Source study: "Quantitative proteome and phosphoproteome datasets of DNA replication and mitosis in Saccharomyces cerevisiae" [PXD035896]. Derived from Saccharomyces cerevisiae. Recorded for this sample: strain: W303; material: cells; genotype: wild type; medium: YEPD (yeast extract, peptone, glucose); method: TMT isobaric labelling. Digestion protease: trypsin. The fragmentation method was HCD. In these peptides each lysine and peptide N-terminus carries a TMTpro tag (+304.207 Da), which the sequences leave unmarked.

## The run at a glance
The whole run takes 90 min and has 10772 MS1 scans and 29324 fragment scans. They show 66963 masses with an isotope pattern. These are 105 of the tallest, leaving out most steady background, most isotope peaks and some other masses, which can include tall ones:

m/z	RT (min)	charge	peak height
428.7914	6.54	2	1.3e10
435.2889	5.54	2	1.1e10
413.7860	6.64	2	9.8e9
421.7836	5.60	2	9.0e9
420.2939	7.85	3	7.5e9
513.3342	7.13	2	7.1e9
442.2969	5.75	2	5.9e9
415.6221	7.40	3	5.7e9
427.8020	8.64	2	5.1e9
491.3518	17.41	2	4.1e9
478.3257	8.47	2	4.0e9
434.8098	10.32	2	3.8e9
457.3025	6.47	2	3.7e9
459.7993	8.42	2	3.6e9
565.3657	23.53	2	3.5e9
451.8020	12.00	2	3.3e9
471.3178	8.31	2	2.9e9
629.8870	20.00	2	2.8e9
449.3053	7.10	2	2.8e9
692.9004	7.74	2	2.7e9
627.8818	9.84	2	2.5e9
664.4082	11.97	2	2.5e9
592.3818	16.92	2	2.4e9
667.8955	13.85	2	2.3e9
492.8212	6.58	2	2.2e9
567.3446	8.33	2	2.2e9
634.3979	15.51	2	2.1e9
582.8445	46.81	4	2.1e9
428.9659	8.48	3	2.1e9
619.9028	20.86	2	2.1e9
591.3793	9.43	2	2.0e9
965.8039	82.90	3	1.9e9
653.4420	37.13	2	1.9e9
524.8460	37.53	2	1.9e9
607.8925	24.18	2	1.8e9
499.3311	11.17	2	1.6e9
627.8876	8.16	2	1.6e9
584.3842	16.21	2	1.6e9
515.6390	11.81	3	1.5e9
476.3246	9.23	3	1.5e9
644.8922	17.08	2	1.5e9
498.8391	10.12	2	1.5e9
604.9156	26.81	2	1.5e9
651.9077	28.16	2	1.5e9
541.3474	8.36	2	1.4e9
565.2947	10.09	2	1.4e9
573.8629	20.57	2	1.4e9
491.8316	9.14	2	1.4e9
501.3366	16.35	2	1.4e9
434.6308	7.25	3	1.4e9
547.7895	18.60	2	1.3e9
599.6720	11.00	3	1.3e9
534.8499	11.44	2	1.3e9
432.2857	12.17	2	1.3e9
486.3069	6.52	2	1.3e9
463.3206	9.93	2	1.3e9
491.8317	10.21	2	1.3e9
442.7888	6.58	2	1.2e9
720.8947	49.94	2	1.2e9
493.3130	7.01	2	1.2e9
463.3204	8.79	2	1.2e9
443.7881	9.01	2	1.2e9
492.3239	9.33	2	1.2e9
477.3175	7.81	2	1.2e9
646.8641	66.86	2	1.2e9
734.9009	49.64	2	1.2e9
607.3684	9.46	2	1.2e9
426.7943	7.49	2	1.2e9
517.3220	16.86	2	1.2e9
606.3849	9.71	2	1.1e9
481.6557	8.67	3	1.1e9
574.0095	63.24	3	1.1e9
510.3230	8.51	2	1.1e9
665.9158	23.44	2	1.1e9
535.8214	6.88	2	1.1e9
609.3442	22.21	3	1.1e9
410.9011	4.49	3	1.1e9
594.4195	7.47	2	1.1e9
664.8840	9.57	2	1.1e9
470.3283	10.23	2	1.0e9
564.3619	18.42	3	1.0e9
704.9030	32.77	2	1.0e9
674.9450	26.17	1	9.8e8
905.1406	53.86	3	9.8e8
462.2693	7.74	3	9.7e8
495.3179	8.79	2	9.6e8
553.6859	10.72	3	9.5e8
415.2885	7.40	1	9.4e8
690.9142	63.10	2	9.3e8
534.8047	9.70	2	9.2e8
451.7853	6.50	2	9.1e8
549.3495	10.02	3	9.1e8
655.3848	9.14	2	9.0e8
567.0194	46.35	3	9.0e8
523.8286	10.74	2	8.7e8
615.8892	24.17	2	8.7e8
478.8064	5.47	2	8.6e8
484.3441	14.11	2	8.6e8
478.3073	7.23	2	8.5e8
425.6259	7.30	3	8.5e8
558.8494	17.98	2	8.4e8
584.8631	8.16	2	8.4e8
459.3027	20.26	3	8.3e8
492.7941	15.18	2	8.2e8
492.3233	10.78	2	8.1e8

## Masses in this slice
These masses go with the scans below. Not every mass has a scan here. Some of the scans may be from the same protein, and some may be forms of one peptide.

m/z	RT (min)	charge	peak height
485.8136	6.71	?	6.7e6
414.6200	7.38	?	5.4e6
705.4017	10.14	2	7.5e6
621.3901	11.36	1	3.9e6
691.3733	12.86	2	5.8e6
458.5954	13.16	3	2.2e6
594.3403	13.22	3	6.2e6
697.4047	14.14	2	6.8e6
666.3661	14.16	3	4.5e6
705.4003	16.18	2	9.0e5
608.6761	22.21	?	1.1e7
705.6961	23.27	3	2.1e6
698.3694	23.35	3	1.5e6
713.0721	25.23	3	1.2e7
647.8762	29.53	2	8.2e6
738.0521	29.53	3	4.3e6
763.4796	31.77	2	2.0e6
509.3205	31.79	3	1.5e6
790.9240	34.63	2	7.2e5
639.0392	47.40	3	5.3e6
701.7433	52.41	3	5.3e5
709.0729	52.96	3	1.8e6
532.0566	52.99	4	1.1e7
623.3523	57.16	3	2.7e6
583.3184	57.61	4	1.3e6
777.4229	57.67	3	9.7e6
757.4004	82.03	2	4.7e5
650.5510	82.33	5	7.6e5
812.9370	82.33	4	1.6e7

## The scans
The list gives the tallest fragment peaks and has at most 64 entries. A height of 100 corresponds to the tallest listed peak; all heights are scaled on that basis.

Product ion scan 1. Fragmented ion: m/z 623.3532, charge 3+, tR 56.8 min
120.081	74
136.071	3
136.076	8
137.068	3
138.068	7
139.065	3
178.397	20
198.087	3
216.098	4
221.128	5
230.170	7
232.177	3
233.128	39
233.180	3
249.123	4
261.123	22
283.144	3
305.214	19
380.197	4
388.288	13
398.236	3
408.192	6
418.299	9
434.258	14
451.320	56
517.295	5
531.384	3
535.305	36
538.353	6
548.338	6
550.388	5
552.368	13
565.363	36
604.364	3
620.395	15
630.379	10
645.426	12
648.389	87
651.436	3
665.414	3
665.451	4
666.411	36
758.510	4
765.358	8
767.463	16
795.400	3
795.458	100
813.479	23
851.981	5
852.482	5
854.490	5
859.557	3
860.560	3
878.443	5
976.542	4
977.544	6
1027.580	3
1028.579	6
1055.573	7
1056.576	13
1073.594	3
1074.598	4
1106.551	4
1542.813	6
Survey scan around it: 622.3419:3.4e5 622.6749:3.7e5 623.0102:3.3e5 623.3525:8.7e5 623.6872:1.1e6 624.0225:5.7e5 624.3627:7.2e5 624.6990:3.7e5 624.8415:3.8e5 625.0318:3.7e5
Call: ETLFPYFTNK, 99%
From: Enolase-phosphatase E1 (UTR4, P32626)
Fragment annotation: y1 at 451.320 | y2 at 565.363 | y3 at 666.411 | y4 at 813.479 | y5 at 976.542 | y6 at 1073.594 | b1 at 434.258 | b2 at 535.305 | b3 at 648.389 | b4 at 795.458 | b6 at 1055.573 | y2-NH3 at 548.338 | y4-H2O²⁺ at 398.236 | y6-NH3 at 1056.576 | b2-H2O at 517.295 | b3-H2O at 630.379 | a3 at 620.395 | a4 at 767.463 | a6 at 1027.580 | internal TN-H2O at 198.087 | internal TN at 216.098 | internal FT-CO at 221.128 | internal PY-CO at 233.128 | internal FT at 249.123 | internal PY at 261.123 | internal FPY at 408.192 | immonium F at 120.081 | immonium Y at 136.076 | whole tag at 305.214 | y6 13C at 1074.598

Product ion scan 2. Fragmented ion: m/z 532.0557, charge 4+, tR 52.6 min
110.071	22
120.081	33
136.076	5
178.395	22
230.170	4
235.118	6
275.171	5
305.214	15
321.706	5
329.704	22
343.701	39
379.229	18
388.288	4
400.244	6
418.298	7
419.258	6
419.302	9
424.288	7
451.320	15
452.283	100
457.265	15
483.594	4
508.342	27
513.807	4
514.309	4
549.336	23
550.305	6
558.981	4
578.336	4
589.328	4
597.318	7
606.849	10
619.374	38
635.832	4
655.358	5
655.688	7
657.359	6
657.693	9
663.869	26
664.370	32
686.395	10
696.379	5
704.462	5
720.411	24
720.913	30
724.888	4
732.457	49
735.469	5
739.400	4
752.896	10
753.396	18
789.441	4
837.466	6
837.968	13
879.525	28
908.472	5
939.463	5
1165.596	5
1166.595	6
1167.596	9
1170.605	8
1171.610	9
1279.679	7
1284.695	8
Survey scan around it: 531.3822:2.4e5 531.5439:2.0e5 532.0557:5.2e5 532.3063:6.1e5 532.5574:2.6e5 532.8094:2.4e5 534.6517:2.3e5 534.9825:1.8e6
Call: FPHLNIQVDGGLGK and a sodium ion in place of a proton (+21.982 Da), position not fixed by the fragments, 90%
From: Ribulose-phosphate 3-epimerase (RPE1, P46969)
Fragment annotation: y1 at 451.320 | y2 at 508.342 | y5 at 735.469 | y8²⁺ at 550.305 | y9²⁺ at 606.849 | y10²⁺ at 663.869 | y11²⁺ at 720.411 | y13²⁺ at 837.466 | b1 at 452.283 | b2 at 549.336 | b3 at 686.395 | b3²⁺ at 343.701 | b4²⁺ at 400.244 | b5²⁺ at 457.265 | b6²⁺ at 513.807 | b11²⁺ at 752.896 | y10-NH3²⁺ at 655.358 | a1 at 424.288 | internal PH at 235.118 | immonium H at 110.071 | immonium F at 120.081 | whole tag at 305.214 | b6²⁺ 13C at 514.309 | y10²⁺ 13C at 664.370 | y11²⁺ 13C at 720.913 | b11²⁺ 13C at 753.396

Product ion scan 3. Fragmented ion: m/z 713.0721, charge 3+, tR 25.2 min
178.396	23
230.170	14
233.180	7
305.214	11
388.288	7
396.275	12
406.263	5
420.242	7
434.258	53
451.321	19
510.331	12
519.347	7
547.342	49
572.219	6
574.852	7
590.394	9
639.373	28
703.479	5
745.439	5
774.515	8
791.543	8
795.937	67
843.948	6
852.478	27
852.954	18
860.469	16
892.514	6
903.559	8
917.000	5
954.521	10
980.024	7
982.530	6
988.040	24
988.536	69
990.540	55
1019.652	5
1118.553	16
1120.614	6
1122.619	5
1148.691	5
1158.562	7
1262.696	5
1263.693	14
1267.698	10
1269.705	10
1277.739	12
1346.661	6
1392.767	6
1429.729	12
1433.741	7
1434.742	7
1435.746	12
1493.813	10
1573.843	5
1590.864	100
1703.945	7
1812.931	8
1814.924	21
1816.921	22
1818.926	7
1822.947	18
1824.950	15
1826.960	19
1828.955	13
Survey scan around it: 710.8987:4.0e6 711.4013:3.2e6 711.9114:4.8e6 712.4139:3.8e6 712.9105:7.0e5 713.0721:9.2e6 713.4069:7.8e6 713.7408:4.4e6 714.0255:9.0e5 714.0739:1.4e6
Call: EIPTDEEVEAIRK, 99%
From: Mitochondrial inner membrane m-AAA protease component YTA12 (YTA12, P40341)
Fragment annotation: y1 at 451.321 | y4 at 791.543 | y4²⁺ at 396.275 | y6 at 1019.652 | y6²⁺ at 510.331 | y7 at 1148.691 | y7²⁺ at 574.852 | y8 at 1277.739 | y8²⁺ at 639.373 | y9 at 1392.767 | y10 at 1493.813 | y11 at 1590.864 | y11²⁺ at 795.937 | y12 at 1703.945 | y12²⁺ at 852.478 | b1 at 434.258 | b2 at 547.342 | b4 at 745.439 | b5 at 860.469 | b7 at 1118.553 | b9 at 1346.661 | b12²⁺ at 843.948 | y2-NH3 at 590.394 | y3-NH3 at 703.479 | y4-NH3 at 774.515 | y5-NH3 at 903.559 | y11-NH3 at 1573.843 | a1 at 406.263 | a2 at 519.347 | internal PTDEE at 572.219 | whole tag at 305.214

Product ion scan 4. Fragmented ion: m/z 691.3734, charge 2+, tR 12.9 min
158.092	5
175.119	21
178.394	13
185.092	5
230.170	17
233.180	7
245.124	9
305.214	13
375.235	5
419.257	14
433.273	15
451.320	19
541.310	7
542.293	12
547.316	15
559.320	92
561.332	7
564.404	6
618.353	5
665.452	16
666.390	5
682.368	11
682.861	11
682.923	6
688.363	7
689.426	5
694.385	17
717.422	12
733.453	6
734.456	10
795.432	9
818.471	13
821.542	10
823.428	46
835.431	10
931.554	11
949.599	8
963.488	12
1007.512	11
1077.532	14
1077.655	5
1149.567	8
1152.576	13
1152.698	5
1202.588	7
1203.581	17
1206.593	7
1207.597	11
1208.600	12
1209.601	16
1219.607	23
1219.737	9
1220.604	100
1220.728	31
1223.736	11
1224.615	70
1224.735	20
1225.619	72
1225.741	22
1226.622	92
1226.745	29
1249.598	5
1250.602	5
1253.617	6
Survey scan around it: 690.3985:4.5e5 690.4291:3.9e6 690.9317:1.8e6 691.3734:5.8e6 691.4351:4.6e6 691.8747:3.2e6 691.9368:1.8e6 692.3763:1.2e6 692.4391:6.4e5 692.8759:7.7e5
Call: NQFEPSISR, 99%
From: Exosome complex protein LRP1 (LRP1, P38801)
Fragment annotation: y1 at 175.119 | y3 at 375.235 | y5 at 559.320 | y6 at 688.363 | y7 at 835.431 | y8 at 963.488 | b1 at 419.257 | b2 at 547.316 | b3 at 694.385 | b4 at 823.428 | b6 at 1007.512 | y1-NH3 at 158.092 | y2-NH3 at 245.124 | y5-H2O at 541.310 | y5-NH3 at 542.293 | a3 at 666.390 | a4 at 795.432 | p-H2O²⁺ at 682.368 | p-NH3²⁺ at 682.861 | whole tag at 305.214

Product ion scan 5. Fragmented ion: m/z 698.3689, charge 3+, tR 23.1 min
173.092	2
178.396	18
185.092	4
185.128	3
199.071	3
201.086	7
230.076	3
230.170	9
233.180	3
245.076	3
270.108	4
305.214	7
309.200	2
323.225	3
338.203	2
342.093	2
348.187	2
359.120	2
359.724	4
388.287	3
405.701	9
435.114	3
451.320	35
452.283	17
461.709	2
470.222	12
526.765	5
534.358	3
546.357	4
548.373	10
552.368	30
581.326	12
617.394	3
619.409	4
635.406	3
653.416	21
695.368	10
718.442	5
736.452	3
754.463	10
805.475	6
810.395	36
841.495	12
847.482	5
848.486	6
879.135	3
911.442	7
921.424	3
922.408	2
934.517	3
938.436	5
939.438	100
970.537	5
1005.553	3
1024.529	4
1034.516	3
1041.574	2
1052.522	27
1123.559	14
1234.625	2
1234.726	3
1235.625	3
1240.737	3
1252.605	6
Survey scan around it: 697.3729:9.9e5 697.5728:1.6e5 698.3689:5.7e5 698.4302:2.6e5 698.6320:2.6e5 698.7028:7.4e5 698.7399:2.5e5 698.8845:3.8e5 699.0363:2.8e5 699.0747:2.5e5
Call: FENDELAESTTTK, 99%
From: Exosome complex protein LRP1 (LRP1, P38801)
Fragment annotation: y1 at 451.320 | y2 at 552.368 | y3 at 653.416 | y4 at 754.463 | y5 at 841.495 | y6 at 970.537 | y7 at 1041.574 | b1 at 452.283 | b2 at 581.326 | b3 at 695.368 | b4 at 810.395 | b5 at 939.438 | b6 at 1052.522 | b7 at 1123.559 | b8 at 1252.605 | y2-H2O at 534.358 | y3-H2O at 635.406 | y4-H2O at 736.452 | b5-H2O at 921.424 | b5-NH3 at 922.408 | b6-H2O at 1034.516 | a5 at 911.442 | a6 at 1024.529 | internal AE-CO at 173.092 | internal LA at 185.128 | internal AE at 201.086 | internal ND at 230.076 | internal DE at 245.076 | internal END at 359.120 | whole tag at 305.214

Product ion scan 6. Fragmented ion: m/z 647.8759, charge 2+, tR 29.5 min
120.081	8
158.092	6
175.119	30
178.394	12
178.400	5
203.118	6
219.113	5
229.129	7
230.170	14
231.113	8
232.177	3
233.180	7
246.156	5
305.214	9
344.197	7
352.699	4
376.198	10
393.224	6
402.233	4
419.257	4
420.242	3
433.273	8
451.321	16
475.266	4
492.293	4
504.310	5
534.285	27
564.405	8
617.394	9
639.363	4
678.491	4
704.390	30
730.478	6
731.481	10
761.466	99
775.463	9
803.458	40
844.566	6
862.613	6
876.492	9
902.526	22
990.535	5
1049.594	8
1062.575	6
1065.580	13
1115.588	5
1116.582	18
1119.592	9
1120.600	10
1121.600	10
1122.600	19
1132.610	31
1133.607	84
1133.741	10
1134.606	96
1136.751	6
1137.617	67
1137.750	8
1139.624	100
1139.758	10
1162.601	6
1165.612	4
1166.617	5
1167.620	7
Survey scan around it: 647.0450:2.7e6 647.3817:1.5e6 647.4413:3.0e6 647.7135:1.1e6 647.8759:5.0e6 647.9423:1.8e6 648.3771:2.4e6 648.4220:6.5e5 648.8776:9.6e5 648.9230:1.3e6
Call: NDLGVVFAR, 99%
From: Exosome complex component CSL4 (CSL4, P53859)
Fragment annotation: y1 at 175.119 | y2 at 246.156 | y3 at 393.224 | y4 at 492.293 | y7 at 761.466 | y8 at 876.492 | b1 at 419.257 | b2 at 534.285 | b4 at 704.390 | b5 at 803.458 | b6 at 902.526 | b7 at 1049.594 | y1-NH3 at 158.092 | y2-NH3 at 229.129 | y3-NH3 at 376.198 | y4-NH3 at 475.266 | a5 at 775.463 | p-NH3²⁺ at 639.363 | immonium F at 120.081 | whole tag at 305.214

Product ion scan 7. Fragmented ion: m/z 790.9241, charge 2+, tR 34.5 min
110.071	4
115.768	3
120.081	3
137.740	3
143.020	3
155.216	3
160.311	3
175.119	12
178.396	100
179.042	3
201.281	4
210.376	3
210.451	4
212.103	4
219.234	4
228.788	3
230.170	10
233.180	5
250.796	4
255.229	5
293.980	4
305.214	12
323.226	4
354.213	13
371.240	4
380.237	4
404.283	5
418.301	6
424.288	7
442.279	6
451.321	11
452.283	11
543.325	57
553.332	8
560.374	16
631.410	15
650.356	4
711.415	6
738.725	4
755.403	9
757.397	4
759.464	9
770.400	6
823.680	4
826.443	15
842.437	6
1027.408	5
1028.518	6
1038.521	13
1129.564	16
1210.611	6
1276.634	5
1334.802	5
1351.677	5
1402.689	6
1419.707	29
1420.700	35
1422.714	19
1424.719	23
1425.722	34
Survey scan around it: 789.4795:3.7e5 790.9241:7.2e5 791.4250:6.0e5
Call: FTWSPDTAPVR, 99%
From: Cofilin (COF1, Q03048)
Fragment annotation: y1 at 175.119 | y3 at 371.240 | y4 at 442.279 | y5 at 543.325 | y7 at 755.403 | y8 at 842.437 | y9 at 1028.518 | y10 at 1129.564 | b1 at 452.283 | b2 at 553.332 | b4 at 826.443 | b6 at 1038.521 | b8 at 1210.611 | y3-NH3 at 354.213 | a1 at 424.288 | a3 at 711.415 | immonium F at 120.081 | whole tag at 305.214

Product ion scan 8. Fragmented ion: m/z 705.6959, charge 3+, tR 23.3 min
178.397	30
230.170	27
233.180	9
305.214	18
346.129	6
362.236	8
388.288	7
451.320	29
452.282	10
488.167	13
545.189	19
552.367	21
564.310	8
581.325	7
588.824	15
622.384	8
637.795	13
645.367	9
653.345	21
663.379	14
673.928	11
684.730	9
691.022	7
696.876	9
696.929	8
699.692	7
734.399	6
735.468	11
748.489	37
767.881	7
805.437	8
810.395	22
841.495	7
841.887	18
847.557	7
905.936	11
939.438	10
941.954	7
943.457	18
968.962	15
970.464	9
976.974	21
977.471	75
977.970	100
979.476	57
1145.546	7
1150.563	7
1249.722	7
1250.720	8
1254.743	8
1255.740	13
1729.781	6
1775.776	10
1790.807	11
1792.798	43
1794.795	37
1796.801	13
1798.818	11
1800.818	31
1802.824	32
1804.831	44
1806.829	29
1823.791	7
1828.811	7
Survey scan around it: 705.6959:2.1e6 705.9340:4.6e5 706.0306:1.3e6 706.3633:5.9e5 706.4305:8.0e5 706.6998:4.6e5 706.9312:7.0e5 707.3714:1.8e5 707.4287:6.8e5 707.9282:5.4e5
Call: FENDELAESTTTK and a sodium ion in place of a proton (+21.982 Da), position not fixed by the fragments, 40%
From: Exosome complex protein LRP1 (LRP1, P38801), if the peptide is right
Fragment annotation: y1 at 451.320 | y2 at 552.367 | y5 at 841.495 | y8²⁺ at 588.824 | y9²⁺ at 653.345 | y11²⁺ at 767.881 | b1 at 452.282 | b2 at 581.325 | b4 at 810.395 | b5 at 939.438 | p-H2O³⁺ at 699.692 | whole tag at 305.214

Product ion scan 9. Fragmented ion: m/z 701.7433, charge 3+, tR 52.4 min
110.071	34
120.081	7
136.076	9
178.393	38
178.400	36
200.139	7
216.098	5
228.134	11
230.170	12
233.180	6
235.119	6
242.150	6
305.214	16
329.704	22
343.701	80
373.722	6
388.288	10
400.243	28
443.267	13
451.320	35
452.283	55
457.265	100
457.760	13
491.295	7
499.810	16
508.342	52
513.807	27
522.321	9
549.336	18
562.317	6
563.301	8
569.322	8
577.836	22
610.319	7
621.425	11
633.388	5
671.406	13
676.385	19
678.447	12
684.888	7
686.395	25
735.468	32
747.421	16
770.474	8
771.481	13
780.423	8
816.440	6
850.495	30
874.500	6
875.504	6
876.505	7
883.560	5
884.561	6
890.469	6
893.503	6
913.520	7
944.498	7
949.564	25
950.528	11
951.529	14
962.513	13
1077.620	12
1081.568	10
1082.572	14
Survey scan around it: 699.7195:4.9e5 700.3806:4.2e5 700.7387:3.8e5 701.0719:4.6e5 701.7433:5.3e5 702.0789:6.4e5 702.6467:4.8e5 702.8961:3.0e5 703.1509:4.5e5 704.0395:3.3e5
Relative to scan 2, this peptide measures about 21.99 Da lighter. The peaks in common include scan 2's b3, b3²⁺, b4²⁺, b5²⁺, b6²⁺, y1, y2 and y5.
Call: FPHLNIQVDGGLGK, 99%
From: Ribulose-phosphate 3-epimerase (RPE1, P46969)
Fragment annotation: y1 at 451.320 | y2 at 508.342 | y3 at 621.425 | y4 at 678.447 | y5 at 735.468 | y6 at 850.495 | y7 at 949.564 | y8 at 1077.620 | b1 at 452.283 | b2 at 549.336 | b3 at 686.395 | b3²⁺ at 343.701 | b4²⁺ at 400.243 | b5 at 913.520 | b5²⁺ at 457.265 | b6²⁺ at 513.807 | b7²⁺ at 577.836 | b9²⁺ at 684.888 | b7-NH3²⁺ at 569.322 | internal LN-CO at 200.139 | internal LN at 228.134 | internal PH at 235.119 | internal IQ at 242.150 | immonium H at 110.071 | immonium F at 120.081 | whole tag at 305.214

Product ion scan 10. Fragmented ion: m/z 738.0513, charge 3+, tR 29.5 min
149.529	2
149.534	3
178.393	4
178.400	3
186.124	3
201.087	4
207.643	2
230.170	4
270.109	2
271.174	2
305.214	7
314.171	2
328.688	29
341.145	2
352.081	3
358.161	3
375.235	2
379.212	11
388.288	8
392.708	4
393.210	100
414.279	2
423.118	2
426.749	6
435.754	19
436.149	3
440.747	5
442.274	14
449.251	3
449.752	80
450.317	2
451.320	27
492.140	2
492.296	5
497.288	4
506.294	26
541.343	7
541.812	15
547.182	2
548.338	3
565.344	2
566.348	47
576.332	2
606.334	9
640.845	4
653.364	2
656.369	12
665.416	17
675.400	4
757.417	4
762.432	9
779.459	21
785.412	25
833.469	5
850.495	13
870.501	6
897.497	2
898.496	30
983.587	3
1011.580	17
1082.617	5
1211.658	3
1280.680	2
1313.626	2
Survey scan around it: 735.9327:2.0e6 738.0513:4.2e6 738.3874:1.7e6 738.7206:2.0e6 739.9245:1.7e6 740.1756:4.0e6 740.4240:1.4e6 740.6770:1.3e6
Call: no confident match

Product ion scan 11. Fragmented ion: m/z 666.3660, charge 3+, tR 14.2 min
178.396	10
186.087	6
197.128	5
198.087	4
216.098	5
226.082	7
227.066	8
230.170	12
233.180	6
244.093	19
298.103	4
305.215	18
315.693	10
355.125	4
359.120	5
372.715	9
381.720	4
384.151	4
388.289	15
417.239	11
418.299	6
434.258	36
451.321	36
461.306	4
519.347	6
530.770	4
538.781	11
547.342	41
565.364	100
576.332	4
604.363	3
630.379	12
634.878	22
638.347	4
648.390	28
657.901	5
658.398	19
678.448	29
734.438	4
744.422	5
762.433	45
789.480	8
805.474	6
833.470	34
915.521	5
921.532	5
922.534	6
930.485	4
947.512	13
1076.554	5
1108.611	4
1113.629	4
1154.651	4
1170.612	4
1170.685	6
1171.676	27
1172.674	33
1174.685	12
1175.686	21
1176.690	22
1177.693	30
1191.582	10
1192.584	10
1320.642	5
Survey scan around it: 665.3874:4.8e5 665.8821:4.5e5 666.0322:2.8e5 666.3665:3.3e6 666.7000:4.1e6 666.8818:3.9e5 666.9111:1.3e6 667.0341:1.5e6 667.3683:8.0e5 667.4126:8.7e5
Call: EITNANEDQINK, 99%
From: Vacuolar protein sorting-associated protein 51 (VPS51, P36116)
Fragment annotation: y1 at 451.321 | y2 at 565.364 | y3 at 678.448 | y5 at 921.532 | b1 at 434.258 | b2 at 547.342 | b3 at 648.390 | b4 at 762.433 | b5 at 833.470 | b6 at 947.512 | b7 at 1076.554 | b8 at 1191.582 | y4-NH3 at 789.480 | b3-H2O at 630.379 | b4-H2O at 744.422 | b6-NH3 at 930.485 | a2 at 519.347 | a4 at 734.438 | a5 at 805.474 | internal NA at 186.087 | internal TN-H2O at 198.087 | internal TN at 216.098 | internal NE-H2O at 226.082 | internal NE at 244.093 | internal NED at 359.120 | whole tag at 305.215 | y5 13C at 922.534 | b8 13C at 1192.584

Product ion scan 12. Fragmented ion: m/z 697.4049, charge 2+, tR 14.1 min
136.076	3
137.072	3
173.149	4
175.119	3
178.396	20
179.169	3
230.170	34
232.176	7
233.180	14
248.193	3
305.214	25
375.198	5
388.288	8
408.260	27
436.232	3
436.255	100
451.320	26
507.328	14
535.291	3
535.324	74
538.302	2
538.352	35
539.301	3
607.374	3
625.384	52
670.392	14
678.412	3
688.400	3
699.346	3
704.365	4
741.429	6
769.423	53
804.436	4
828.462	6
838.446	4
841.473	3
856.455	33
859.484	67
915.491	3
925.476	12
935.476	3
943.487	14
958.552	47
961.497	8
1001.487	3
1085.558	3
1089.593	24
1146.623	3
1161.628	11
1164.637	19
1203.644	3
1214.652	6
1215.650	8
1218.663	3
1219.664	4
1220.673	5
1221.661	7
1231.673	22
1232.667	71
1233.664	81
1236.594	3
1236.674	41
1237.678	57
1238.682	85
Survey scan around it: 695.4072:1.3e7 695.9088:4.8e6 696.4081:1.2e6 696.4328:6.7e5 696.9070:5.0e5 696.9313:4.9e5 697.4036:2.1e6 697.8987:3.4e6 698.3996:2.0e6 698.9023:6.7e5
Call: MVYASSK, 98%
From: Cofilin (COF1, Q03048)
Fragment annotation: y1 at 451.320 | y2 at 538.352 | y3 at 625.384 | y5 at 859.484 | y6 at 958.552 | b1 at 436.255 | b2 at 535.324 | b4 at 769.423 | b5 at 856.455 | b6 at 943.487 | y3-H2O at 607.374 | y4-H2O at 678.412 | y5-H2O at 841.473 | b5-H2O at 838.446 | b6-H2O at 925.476 | a1 at 408.260 | a2 at 507.328 | a3 at 670.392 | a4 at 741.429 | a5 at 828.462 | a6 at 915.491 | p-H2O²⁺ at 688.400 | immonium Y at 136.076 | whole tag at 305.214

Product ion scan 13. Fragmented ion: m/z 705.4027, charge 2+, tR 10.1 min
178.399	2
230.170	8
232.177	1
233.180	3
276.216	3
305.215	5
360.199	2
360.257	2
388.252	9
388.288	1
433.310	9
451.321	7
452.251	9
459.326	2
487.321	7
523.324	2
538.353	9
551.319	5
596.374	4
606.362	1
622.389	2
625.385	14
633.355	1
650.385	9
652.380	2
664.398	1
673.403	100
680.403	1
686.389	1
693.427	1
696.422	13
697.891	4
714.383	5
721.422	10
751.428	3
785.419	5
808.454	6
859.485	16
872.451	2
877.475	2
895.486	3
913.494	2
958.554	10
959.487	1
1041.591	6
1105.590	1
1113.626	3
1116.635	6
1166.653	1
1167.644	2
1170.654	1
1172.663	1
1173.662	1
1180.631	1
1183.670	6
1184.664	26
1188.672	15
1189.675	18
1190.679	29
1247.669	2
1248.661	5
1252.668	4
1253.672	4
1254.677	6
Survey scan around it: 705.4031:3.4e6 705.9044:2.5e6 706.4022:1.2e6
Compared with scan 12, the neutral mass is about 16.00 Da heavier. Shared peaks include that scan's y1, y2, y3, y5 and y6. Moved by the same mass: that scan's b1 to 452.251, b2 to 551.319, b4 to 785.419, b5 to 872.451, b6 to 959.487.
Call: M[Oxidation]VYASSK, 99%
From: Cofilin (COF1, Q03048)
Fragment annotation: y1 at 451.321 | y2 at 538.353 | y3 at 625.385 | y4 at 696.422 | y5 at 859.485 | y6 at 958.554 | b1 at 452.251 | b2 at 551.319 | b3 at 714.383 | b4 at 785.419 | b5 at 872.451 | b6 at 959.487 | y1-H2O at 433.310 | b2-CH4SO at 487.321 | b3-CH4SO at 650.385 | b4-CH4SO at 721.422 | b5-CH4SO at 808.454 | b6-CH4SO at 895.486 | a2 at 523.324 | a3 at 686.389 | p-CH4SO²⁺ at 673.403 | whole tag at 305.215

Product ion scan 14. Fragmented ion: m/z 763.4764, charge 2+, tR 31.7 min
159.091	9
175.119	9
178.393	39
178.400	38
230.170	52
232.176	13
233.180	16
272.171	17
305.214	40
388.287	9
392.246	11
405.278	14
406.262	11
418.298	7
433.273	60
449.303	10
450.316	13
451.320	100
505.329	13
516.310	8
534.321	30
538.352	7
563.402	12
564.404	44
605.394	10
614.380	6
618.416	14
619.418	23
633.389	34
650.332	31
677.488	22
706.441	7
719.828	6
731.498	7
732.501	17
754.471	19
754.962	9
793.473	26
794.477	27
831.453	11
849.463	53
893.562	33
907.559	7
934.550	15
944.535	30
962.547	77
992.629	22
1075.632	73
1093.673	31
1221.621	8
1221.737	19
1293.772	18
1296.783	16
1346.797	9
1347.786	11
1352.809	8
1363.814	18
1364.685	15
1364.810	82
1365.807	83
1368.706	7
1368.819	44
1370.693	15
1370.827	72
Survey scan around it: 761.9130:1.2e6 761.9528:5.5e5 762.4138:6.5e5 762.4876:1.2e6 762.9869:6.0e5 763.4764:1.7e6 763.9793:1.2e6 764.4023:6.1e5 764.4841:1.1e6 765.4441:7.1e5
Call: QTVESLIK, 85%
From: Vacuolar protein sorting-associated protein 51 (VPS51, P36116)
Fragment annotation: y1 at 451.320 | y2 at 564.404 | y3 at 677.488 | y5 at 893.562 | y6 at 992.629 | y7 at 1093.673 | b1 at 433.273 | b2 at 534.321 | b3 at 633.389 | b5 at 849.463 | b6 at 962.547 | b7 at 1075.632 | b2-H2O at 516.310 | b5-H2O at 831.453 | b6-H2O at 944.535 | a1 at 405.278 | a3 at 605.394 | a6 at 934.550 | p-H2O²⁺ at 754.471 | p-NH3²⁺ at 754.962 | whole tag at 305.214

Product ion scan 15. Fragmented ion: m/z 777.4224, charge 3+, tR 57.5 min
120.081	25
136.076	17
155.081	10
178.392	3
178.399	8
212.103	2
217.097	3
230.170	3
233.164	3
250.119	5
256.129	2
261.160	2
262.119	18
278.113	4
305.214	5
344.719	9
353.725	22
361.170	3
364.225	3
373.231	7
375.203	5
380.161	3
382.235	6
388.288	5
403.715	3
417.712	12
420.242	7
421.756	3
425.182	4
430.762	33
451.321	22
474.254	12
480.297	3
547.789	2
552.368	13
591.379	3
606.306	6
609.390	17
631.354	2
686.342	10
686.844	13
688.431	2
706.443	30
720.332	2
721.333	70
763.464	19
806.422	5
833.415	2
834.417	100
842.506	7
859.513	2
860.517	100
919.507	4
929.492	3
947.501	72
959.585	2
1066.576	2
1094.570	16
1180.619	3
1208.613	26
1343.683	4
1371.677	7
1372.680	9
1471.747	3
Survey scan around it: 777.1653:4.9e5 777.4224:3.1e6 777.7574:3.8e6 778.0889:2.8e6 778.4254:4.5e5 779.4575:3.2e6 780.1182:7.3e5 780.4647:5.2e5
Call: DGEDIIFNYVPGPGTK, 99%
From: Exosome complex component CSL4 (CSL4, P53859)
Fragment annotation: y1 at 451.321 | y2 at 552.368 | y3 at 609.390 | y4 at 706.443 | y4²⁺ at 353.725 | y5 at 763.464 | y5²⁺ at 382.235 | y6 at 860.517 | y6²⁺ at 430.762 | y7 at 959.585 | y7²⁺ at 480.297 | b1 at 420.242 | b3 at 606.306 | b4 at 721.333 | b5 at 834.417 | b6 at 947.501 | b7 at 1094.570 | b8 at 1208.613 | b9 at 1371.677 | y3-H2O at 591.379 | y4-H2O at 688.431 | y4-H2O²⁺ at 344.719 | y5-H2O²⁺ at 373.231 | y6-H2O at 842.506 | y6-H2O²⁺ at 421.756 | b6-H2O at 929.492 | a5 at 806.422 | a6 at 919.507 | a7 at 1066.576 | a8 at 1180.619 | a9 at 1343.683 | internal PG at 155.081 | internal GPG at 212.103 | internal IF-CO at 233.164 | internal NY-CO at 250.119 | internal PGT at 256.129 | internal IF at 261.160 | internal FN at 262.119 | internal NY at 278.113 | internal IFN at 375.203 | internal FNY at 425.182 | immonium F at 120.081 | immonium Y at 136.076 | whole tag at 305.214 | b9 13C at 1372.680

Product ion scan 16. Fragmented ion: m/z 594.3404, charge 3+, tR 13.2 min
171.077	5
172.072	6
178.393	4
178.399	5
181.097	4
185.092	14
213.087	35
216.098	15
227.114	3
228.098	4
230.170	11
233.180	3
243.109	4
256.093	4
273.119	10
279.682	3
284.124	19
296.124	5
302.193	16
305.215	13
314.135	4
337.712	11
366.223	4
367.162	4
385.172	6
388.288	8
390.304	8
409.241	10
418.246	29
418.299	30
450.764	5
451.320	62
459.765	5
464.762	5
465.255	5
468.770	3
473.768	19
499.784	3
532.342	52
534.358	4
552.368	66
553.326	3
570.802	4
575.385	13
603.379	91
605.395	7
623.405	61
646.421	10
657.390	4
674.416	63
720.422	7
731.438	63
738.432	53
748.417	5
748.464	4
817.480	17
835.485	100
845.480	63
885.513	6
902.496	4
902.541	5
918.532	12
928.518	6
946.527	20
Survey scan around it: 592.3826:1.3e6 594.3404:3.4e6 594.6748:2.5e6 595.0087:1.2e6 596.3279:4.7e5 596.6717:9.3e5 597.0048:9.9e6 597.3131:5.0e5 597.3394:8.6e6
Call: LNAAGNTPDATK, 99%
From: Large ribosomal subunit protein P2A (RPP2A, P05319)
Fragment annotation: y1 at 451.320 | y2 at 552.368 | y3 at 623.405 | y4 at 738.432 | y5 at 835.485 | y5²⁺ at 418.246 | y6²⁺ at 468.770 | b1 at 418.299 | b2 at 532.342 | b3 at 603.379 | b4 at 674.416 | b5 at 731.438 | b6 at 845.480 | b7 at 946.527 | y2-H2O at 534.358 | y3-H2O at 605.395 | y4-H2O at 720.422 | y5-H2O at 817.480 | y5-H2O²⁺ at 409.241 | y6-H2O²⁺ at 459.765 | b4-NH3 at 657.390 | b7-H2O at 928.518 | a1 at 390.304 | a3 at 575.385 | a4 at 646.421 | a7 at 918.532 | internal GN at 172.072 | internal PD-CO at 185.092 | internal PD at 213.087 | internal NT at 216.098 | internal AGN at 243.109 | internal GNT at 273.119 | internal PDA at 284.124 | internal TPD-H2O at 296.124 | internal TPD at 314.135 | internal TPDA at 385.172 | whole tag at 305.215

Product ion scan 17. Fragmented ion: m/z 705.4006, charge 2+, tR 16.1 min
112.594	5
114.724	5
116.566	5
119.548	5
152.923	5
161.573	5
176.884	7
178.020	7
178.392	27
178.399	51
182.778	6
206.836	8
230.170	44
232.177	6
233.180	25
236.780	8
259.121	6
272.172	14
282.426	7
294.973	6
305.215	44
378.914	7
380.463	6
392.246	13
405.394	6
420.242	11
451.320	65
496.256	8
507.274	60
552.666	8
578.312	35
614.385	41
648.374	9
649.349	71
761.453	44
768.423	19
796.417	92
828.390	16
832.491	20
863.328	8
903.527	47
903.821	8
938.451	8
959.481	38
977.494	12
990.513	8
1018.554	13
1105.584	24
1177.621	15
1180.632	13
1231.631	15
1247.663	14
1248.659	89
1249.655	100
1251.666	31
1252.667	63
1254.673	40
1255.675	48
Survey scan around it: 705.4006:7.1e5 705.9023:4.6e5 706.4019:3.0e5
Call: SDAAFYK, 55%; or SDAAYFK, 15%
Fragment annotation, assuming the first: y1 at 451.320 | y2 at 614.385 | y3 at 761.453 | y4 at 832.491 | y5 at 903.527 | y6 at 1018.554 | b1 at 392.246 | b2 at 507.274 | b3 at 578.312 | b4 at 649.349 | b5 at 796.417 | b6 at 959.481 | a5 at 768.423 | whole tag at 305.215

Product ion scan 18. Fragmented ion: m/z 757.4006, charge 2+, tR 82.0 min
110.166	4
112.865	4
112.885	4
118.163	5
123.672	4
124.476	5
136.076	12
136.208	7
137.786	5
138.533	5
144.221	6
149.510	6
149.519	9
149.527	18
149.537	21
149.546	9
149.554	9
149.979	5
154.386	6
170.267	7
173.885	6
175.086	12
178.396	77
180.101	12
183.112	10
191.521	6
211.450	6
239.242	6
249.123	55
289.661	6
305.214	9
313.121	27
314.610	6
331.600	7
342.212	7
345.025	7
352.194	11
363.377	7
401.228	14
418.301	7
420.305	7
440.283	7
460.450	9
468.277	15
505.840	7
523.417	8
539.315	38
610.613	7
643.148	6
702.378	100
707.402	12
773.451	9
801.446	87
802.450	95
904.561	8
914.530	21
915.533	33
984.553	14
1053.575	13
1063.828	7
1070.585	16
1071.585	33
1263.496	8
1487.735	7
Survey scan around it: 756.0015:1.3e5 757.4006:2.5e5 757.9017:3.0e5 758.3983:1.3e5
Call: YAYVLSSLM[Oxidation]F, 99%
From: Exosome complex protein LRP1 (LRP1, P38801)
Fragment annotation: y2 at 313.121 | b1 at 468.277 | b2 at 539.315 | b3 at 702.378 | b4 at 801.446 | b5 at 914.530 | y2-CH4SO at 249.123 | b7-H2O at 1070.585 | a1 at 440.283 | a4 at 773.451 | immonium Y at 136.076 | whole tag at 305.214

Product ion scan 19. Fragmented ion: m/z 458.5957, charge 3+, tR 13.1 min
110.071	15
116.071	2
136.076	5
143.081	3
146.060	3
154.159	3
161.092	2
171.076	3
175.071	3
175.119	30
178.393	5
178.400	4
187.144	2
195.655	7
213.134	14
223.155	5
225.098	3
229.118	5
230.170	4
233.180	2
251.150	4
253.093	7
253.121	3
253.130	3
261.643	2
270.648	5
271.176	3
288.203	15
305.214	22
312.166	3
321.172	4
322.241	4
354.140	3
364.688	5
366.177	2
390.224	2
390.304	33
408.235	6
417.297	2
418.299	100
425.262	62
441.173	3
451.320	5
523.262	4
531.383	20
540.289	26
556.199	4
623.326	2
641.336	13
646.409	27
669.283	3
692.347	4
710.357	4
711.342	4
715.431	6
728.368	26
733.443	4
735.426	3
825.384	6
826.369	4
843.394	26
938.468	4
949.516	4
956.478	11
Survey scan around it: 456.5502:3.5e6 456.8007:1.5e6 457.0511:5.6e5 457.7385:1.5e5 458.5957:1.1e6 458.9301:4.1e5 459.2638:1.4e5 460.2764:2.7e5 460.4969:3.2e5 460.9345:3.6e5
Call: IIDSTDHIR, 99%
From: Exosome complex protein LRP1 (LRP1, P38801)
Fragment annotation: y1 at 175.119 | y2 at 288.203 | y3 at 425.262 | y3²⁺ at 213.134 | y4 at 540.289 | y4²⁺ at 270.648 | y5 at 641.336 | y5²⁺ at 321.172 | y6 at 728.368 | y6²⁺ at 364.688 | y7 at 843.394 | y8 at 956.478 | b1 at 418.299 | b2 at 531.383 | b3 at 646.409 | b4 at 733.443 | b6 at 949.516 | y2-NH3 at 271.176 | y3-NH3 at 408.235 | y4-NH3 at 523.262 | y4-H2O²⁺ at 261.643 | y5-H2O at 623.326 | y5-H2O²⁺ at 312.166 | y6-H2O at 710.357 | y6-NH3 at 711.342 | y7-H2O at 825.384 | y7-NH3 at 826.369 | y8-H2O at 938.468 | b4-H2O at 715.431 | a1 at 390.304 | internal HI-CO at 223.155 | internal DH-CO at 225.098 | internal ID at 229.118 | internal HI at 251.150 | internal DH at 253.093 | internal TDH at 354.140 | internal DHI at 366.177 | internal STDH at 441.173 | immonium H at 110.071 | whole tag at 305.214

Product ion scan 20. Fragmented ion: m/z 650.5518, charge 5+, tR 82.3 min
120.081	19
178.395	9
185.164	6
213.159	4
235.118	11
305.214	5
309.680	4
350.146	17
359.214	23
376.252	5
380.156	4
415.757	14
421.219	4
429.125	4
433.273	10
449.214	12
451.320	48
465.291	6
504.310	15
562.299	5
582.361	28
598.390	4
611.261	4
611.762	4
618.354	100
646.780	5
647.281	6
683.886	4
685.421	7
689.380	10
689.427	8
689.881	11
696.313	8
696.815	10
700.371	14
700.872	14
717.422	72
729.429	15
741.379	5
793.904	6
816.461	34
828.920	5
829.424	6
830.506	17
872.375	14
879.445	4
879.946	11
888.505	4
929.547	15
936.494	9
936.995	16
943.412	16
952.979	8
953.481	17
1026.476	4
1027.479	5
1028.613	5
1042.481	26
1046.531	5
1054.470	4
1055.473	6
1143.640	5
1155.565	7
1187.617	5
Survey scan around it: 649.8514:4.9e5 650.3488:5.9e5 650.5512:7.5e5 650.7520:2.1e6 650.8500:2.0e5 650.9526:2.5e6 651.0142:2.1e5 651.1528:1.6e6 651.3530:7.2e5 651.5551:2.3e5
Call: AGANVIVAGTSVFTAADPHDVISFMK + a sodium ion in place of a proton (+21.982 Da) (site open), 90%
From: Ribulose-phosphate 3-epimerase (RPE1, P46969)
Fragment annotation: y1 at 451.320 | y2 at 582.361 | y3 at 729.429 | y4 at 816.461 | y5 at 929.547 | y6 at 1028.613 | y7 at 1143.640 | y9²⁺ at 689.380 | y12²⁺ at 828.920 | y13²⁺ at 879.445 | y14²⁺ at 952.979 | b1 at 376.252 | b2 at 433.273 | b3 at 504.310 | b4 at 618.354 | b5 at 717.422 | b6 at 830.506 | a5 at 689.427 | internal VI-CO at 185.164 | internal VI at 213.159 | internal PH at 235.118 | internal PHD at 350.146 | internal PHDV at 449.214 | internal PHDVI at 562.299 | immonium F at 120.081 | whole tag at 305.214 | y9²⁺ 13C at 689.881 | y12²⁺ 13C at 829.424 | y14²⁺ 13C at 953.481

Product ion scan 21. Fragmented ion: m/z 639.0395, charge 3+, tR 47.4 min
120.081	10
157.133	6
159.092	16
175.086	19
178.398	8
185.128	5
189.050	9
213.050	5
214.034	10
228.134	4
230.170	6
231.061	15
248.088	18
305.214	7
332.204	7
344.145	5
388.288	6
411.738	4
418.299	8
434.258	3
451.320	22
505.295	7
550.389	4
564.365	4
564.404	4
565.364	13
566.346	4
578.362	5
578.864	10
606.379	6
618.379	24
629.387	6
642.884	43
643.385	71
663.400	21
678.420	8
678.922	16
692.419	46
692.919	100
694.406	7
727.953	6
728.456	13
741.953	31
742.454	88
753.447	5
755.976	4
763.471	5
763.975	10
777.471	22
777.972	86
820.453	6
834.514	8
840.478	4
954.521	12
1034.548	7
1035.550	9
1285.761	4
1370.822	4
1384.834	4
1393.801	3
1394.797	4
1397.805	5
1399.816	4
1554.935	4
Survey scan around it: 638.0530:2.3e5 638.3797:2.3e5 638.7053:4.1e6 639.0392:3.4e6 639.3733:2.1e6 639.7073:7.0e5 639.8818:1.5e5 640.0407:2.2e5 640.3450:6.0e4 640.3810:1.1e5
Call: SLTFSN[Deamidated]VVVPDK, 50%; or SLTFSNVVVPDK selected as M+1, 10%
From: Transcriptional modulator WTM1 (WTM1, Q12363), if the peptide is right
Fragment annotation, assuming the first: y1 at 451.320 | y2 at 566.346 | y3 at 663.400 | y3²⁺ at 332.204 | b3 at 606.379 | b4 at 753.447 | b5 at 840.478 | immonium F at 120.081 | whole tag at 305.214

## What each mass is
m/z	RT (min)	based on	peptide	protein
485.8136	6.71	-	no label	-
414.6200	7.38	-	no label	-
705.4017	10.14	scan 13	M[Oxidation]VYASSK	COF1
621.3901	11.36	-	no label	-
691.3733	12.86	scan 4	NQFEPSISR	LRP1
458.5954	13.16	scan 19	IIDSTDHIR	LRP1
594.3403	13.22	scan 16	LNAAGNTPDATK	RPP2A
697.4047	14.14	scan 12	MVYASSK	COF1
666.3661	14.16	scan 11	EITNANEDQINK	VPS51
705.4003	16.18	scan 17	SDAAFYK (uncertain)	-
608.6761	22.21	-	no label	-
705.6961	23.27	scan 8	FENDELAESTTTK + a sodium ion in place of a proton (+21.982 Da) (site open) (only a guess)	LRP1, if the peptide is right
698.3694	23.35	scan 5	FENDELAESTTTK	LRP1
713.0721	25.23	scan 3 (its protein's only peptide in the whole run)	EIPTDEEVEAIRK	YTA12 (rests on one peptide)
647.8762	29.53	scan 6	NDLGVVFAR	CSL4
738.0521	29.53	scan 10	no label	-
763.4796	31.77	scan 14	QTVESLIK	VPS51
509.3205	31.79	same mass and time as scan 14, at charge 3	QTVESLIK	VPS51
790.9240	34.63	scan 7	FTWSPDTAPVR	COF1
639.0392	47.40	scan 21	SLTFSN[Deamidated]VVVPDK (only a guess)	WTM1, if the peptide is right
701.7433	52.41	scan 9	FPHLNIQVDGGLGK	RPE1
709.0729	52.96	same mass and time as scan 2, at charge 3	FPHLNIQVDGGLGK with a sodium ion in place of a proton (+21.982 Da); the site is not settled	RPE1
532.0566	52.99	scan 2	FPHLNIQVDGGLGK with a sodium ion in place of a proton (+21.982 Da); the site is not settled	RPE1
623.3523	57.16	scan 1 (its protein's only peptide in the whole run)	ETLFPYFTNK	UTR4 (rests on one peptide)
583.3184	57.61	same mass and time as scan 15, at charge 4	DGEDIIFNYVPGPGTK	CSL4
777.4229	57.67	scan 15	DGEDIIFNYVPGPGTK	CSL4
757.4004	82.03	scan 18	YAYVLSSLM[Oxidation]F	LRP1
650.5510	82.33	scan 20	AGANVIVAGTSVFTAADPHDVISFMK, carrying a sodium ion in place of a proton (+21.982 Da) at an undetermined site	RPE1
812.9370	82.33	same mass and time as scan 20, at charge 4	AGANVIVAGTSVFTAADPHDVISFMK, carrying a sodium ion in place of a proton (+21.982 Da) at an undetermined site	RPE1

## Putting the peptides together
- Scans 2, 9 and 20: 2 peptides of Ribulose-phosphate 3-epimerase (RPE1, P46969). These scans cover residues 177-190 and 199-224 of its 238 residues.
- Scans 4, 5, 18 and 19: 4 peptides of Exosome complex protein LRP1 (LRP1, P38801). These scans cover residues 53-62, 124-132 and 142-163 of its 184 residues. Scan 8 may belong here too.
- Scans 6 and 15: 2 peptides of Exosome complex component CSL4 (CSL4, P53859). These scans cover residues 27-42 and 250-258 of its 292 residues.
- Scans 7, 12 and 13: 2 peptides of Cofilin (COF1, Q03048). These scans cover residues 86-96 and 99-105 of its 143 residues.
- Scans 11 and 14: 2 peptides of Vacuolar protein sorting-associated protein 51 (VPS51, P36116). These scans cover residues 141-152 and 155-162 of its 164 residues.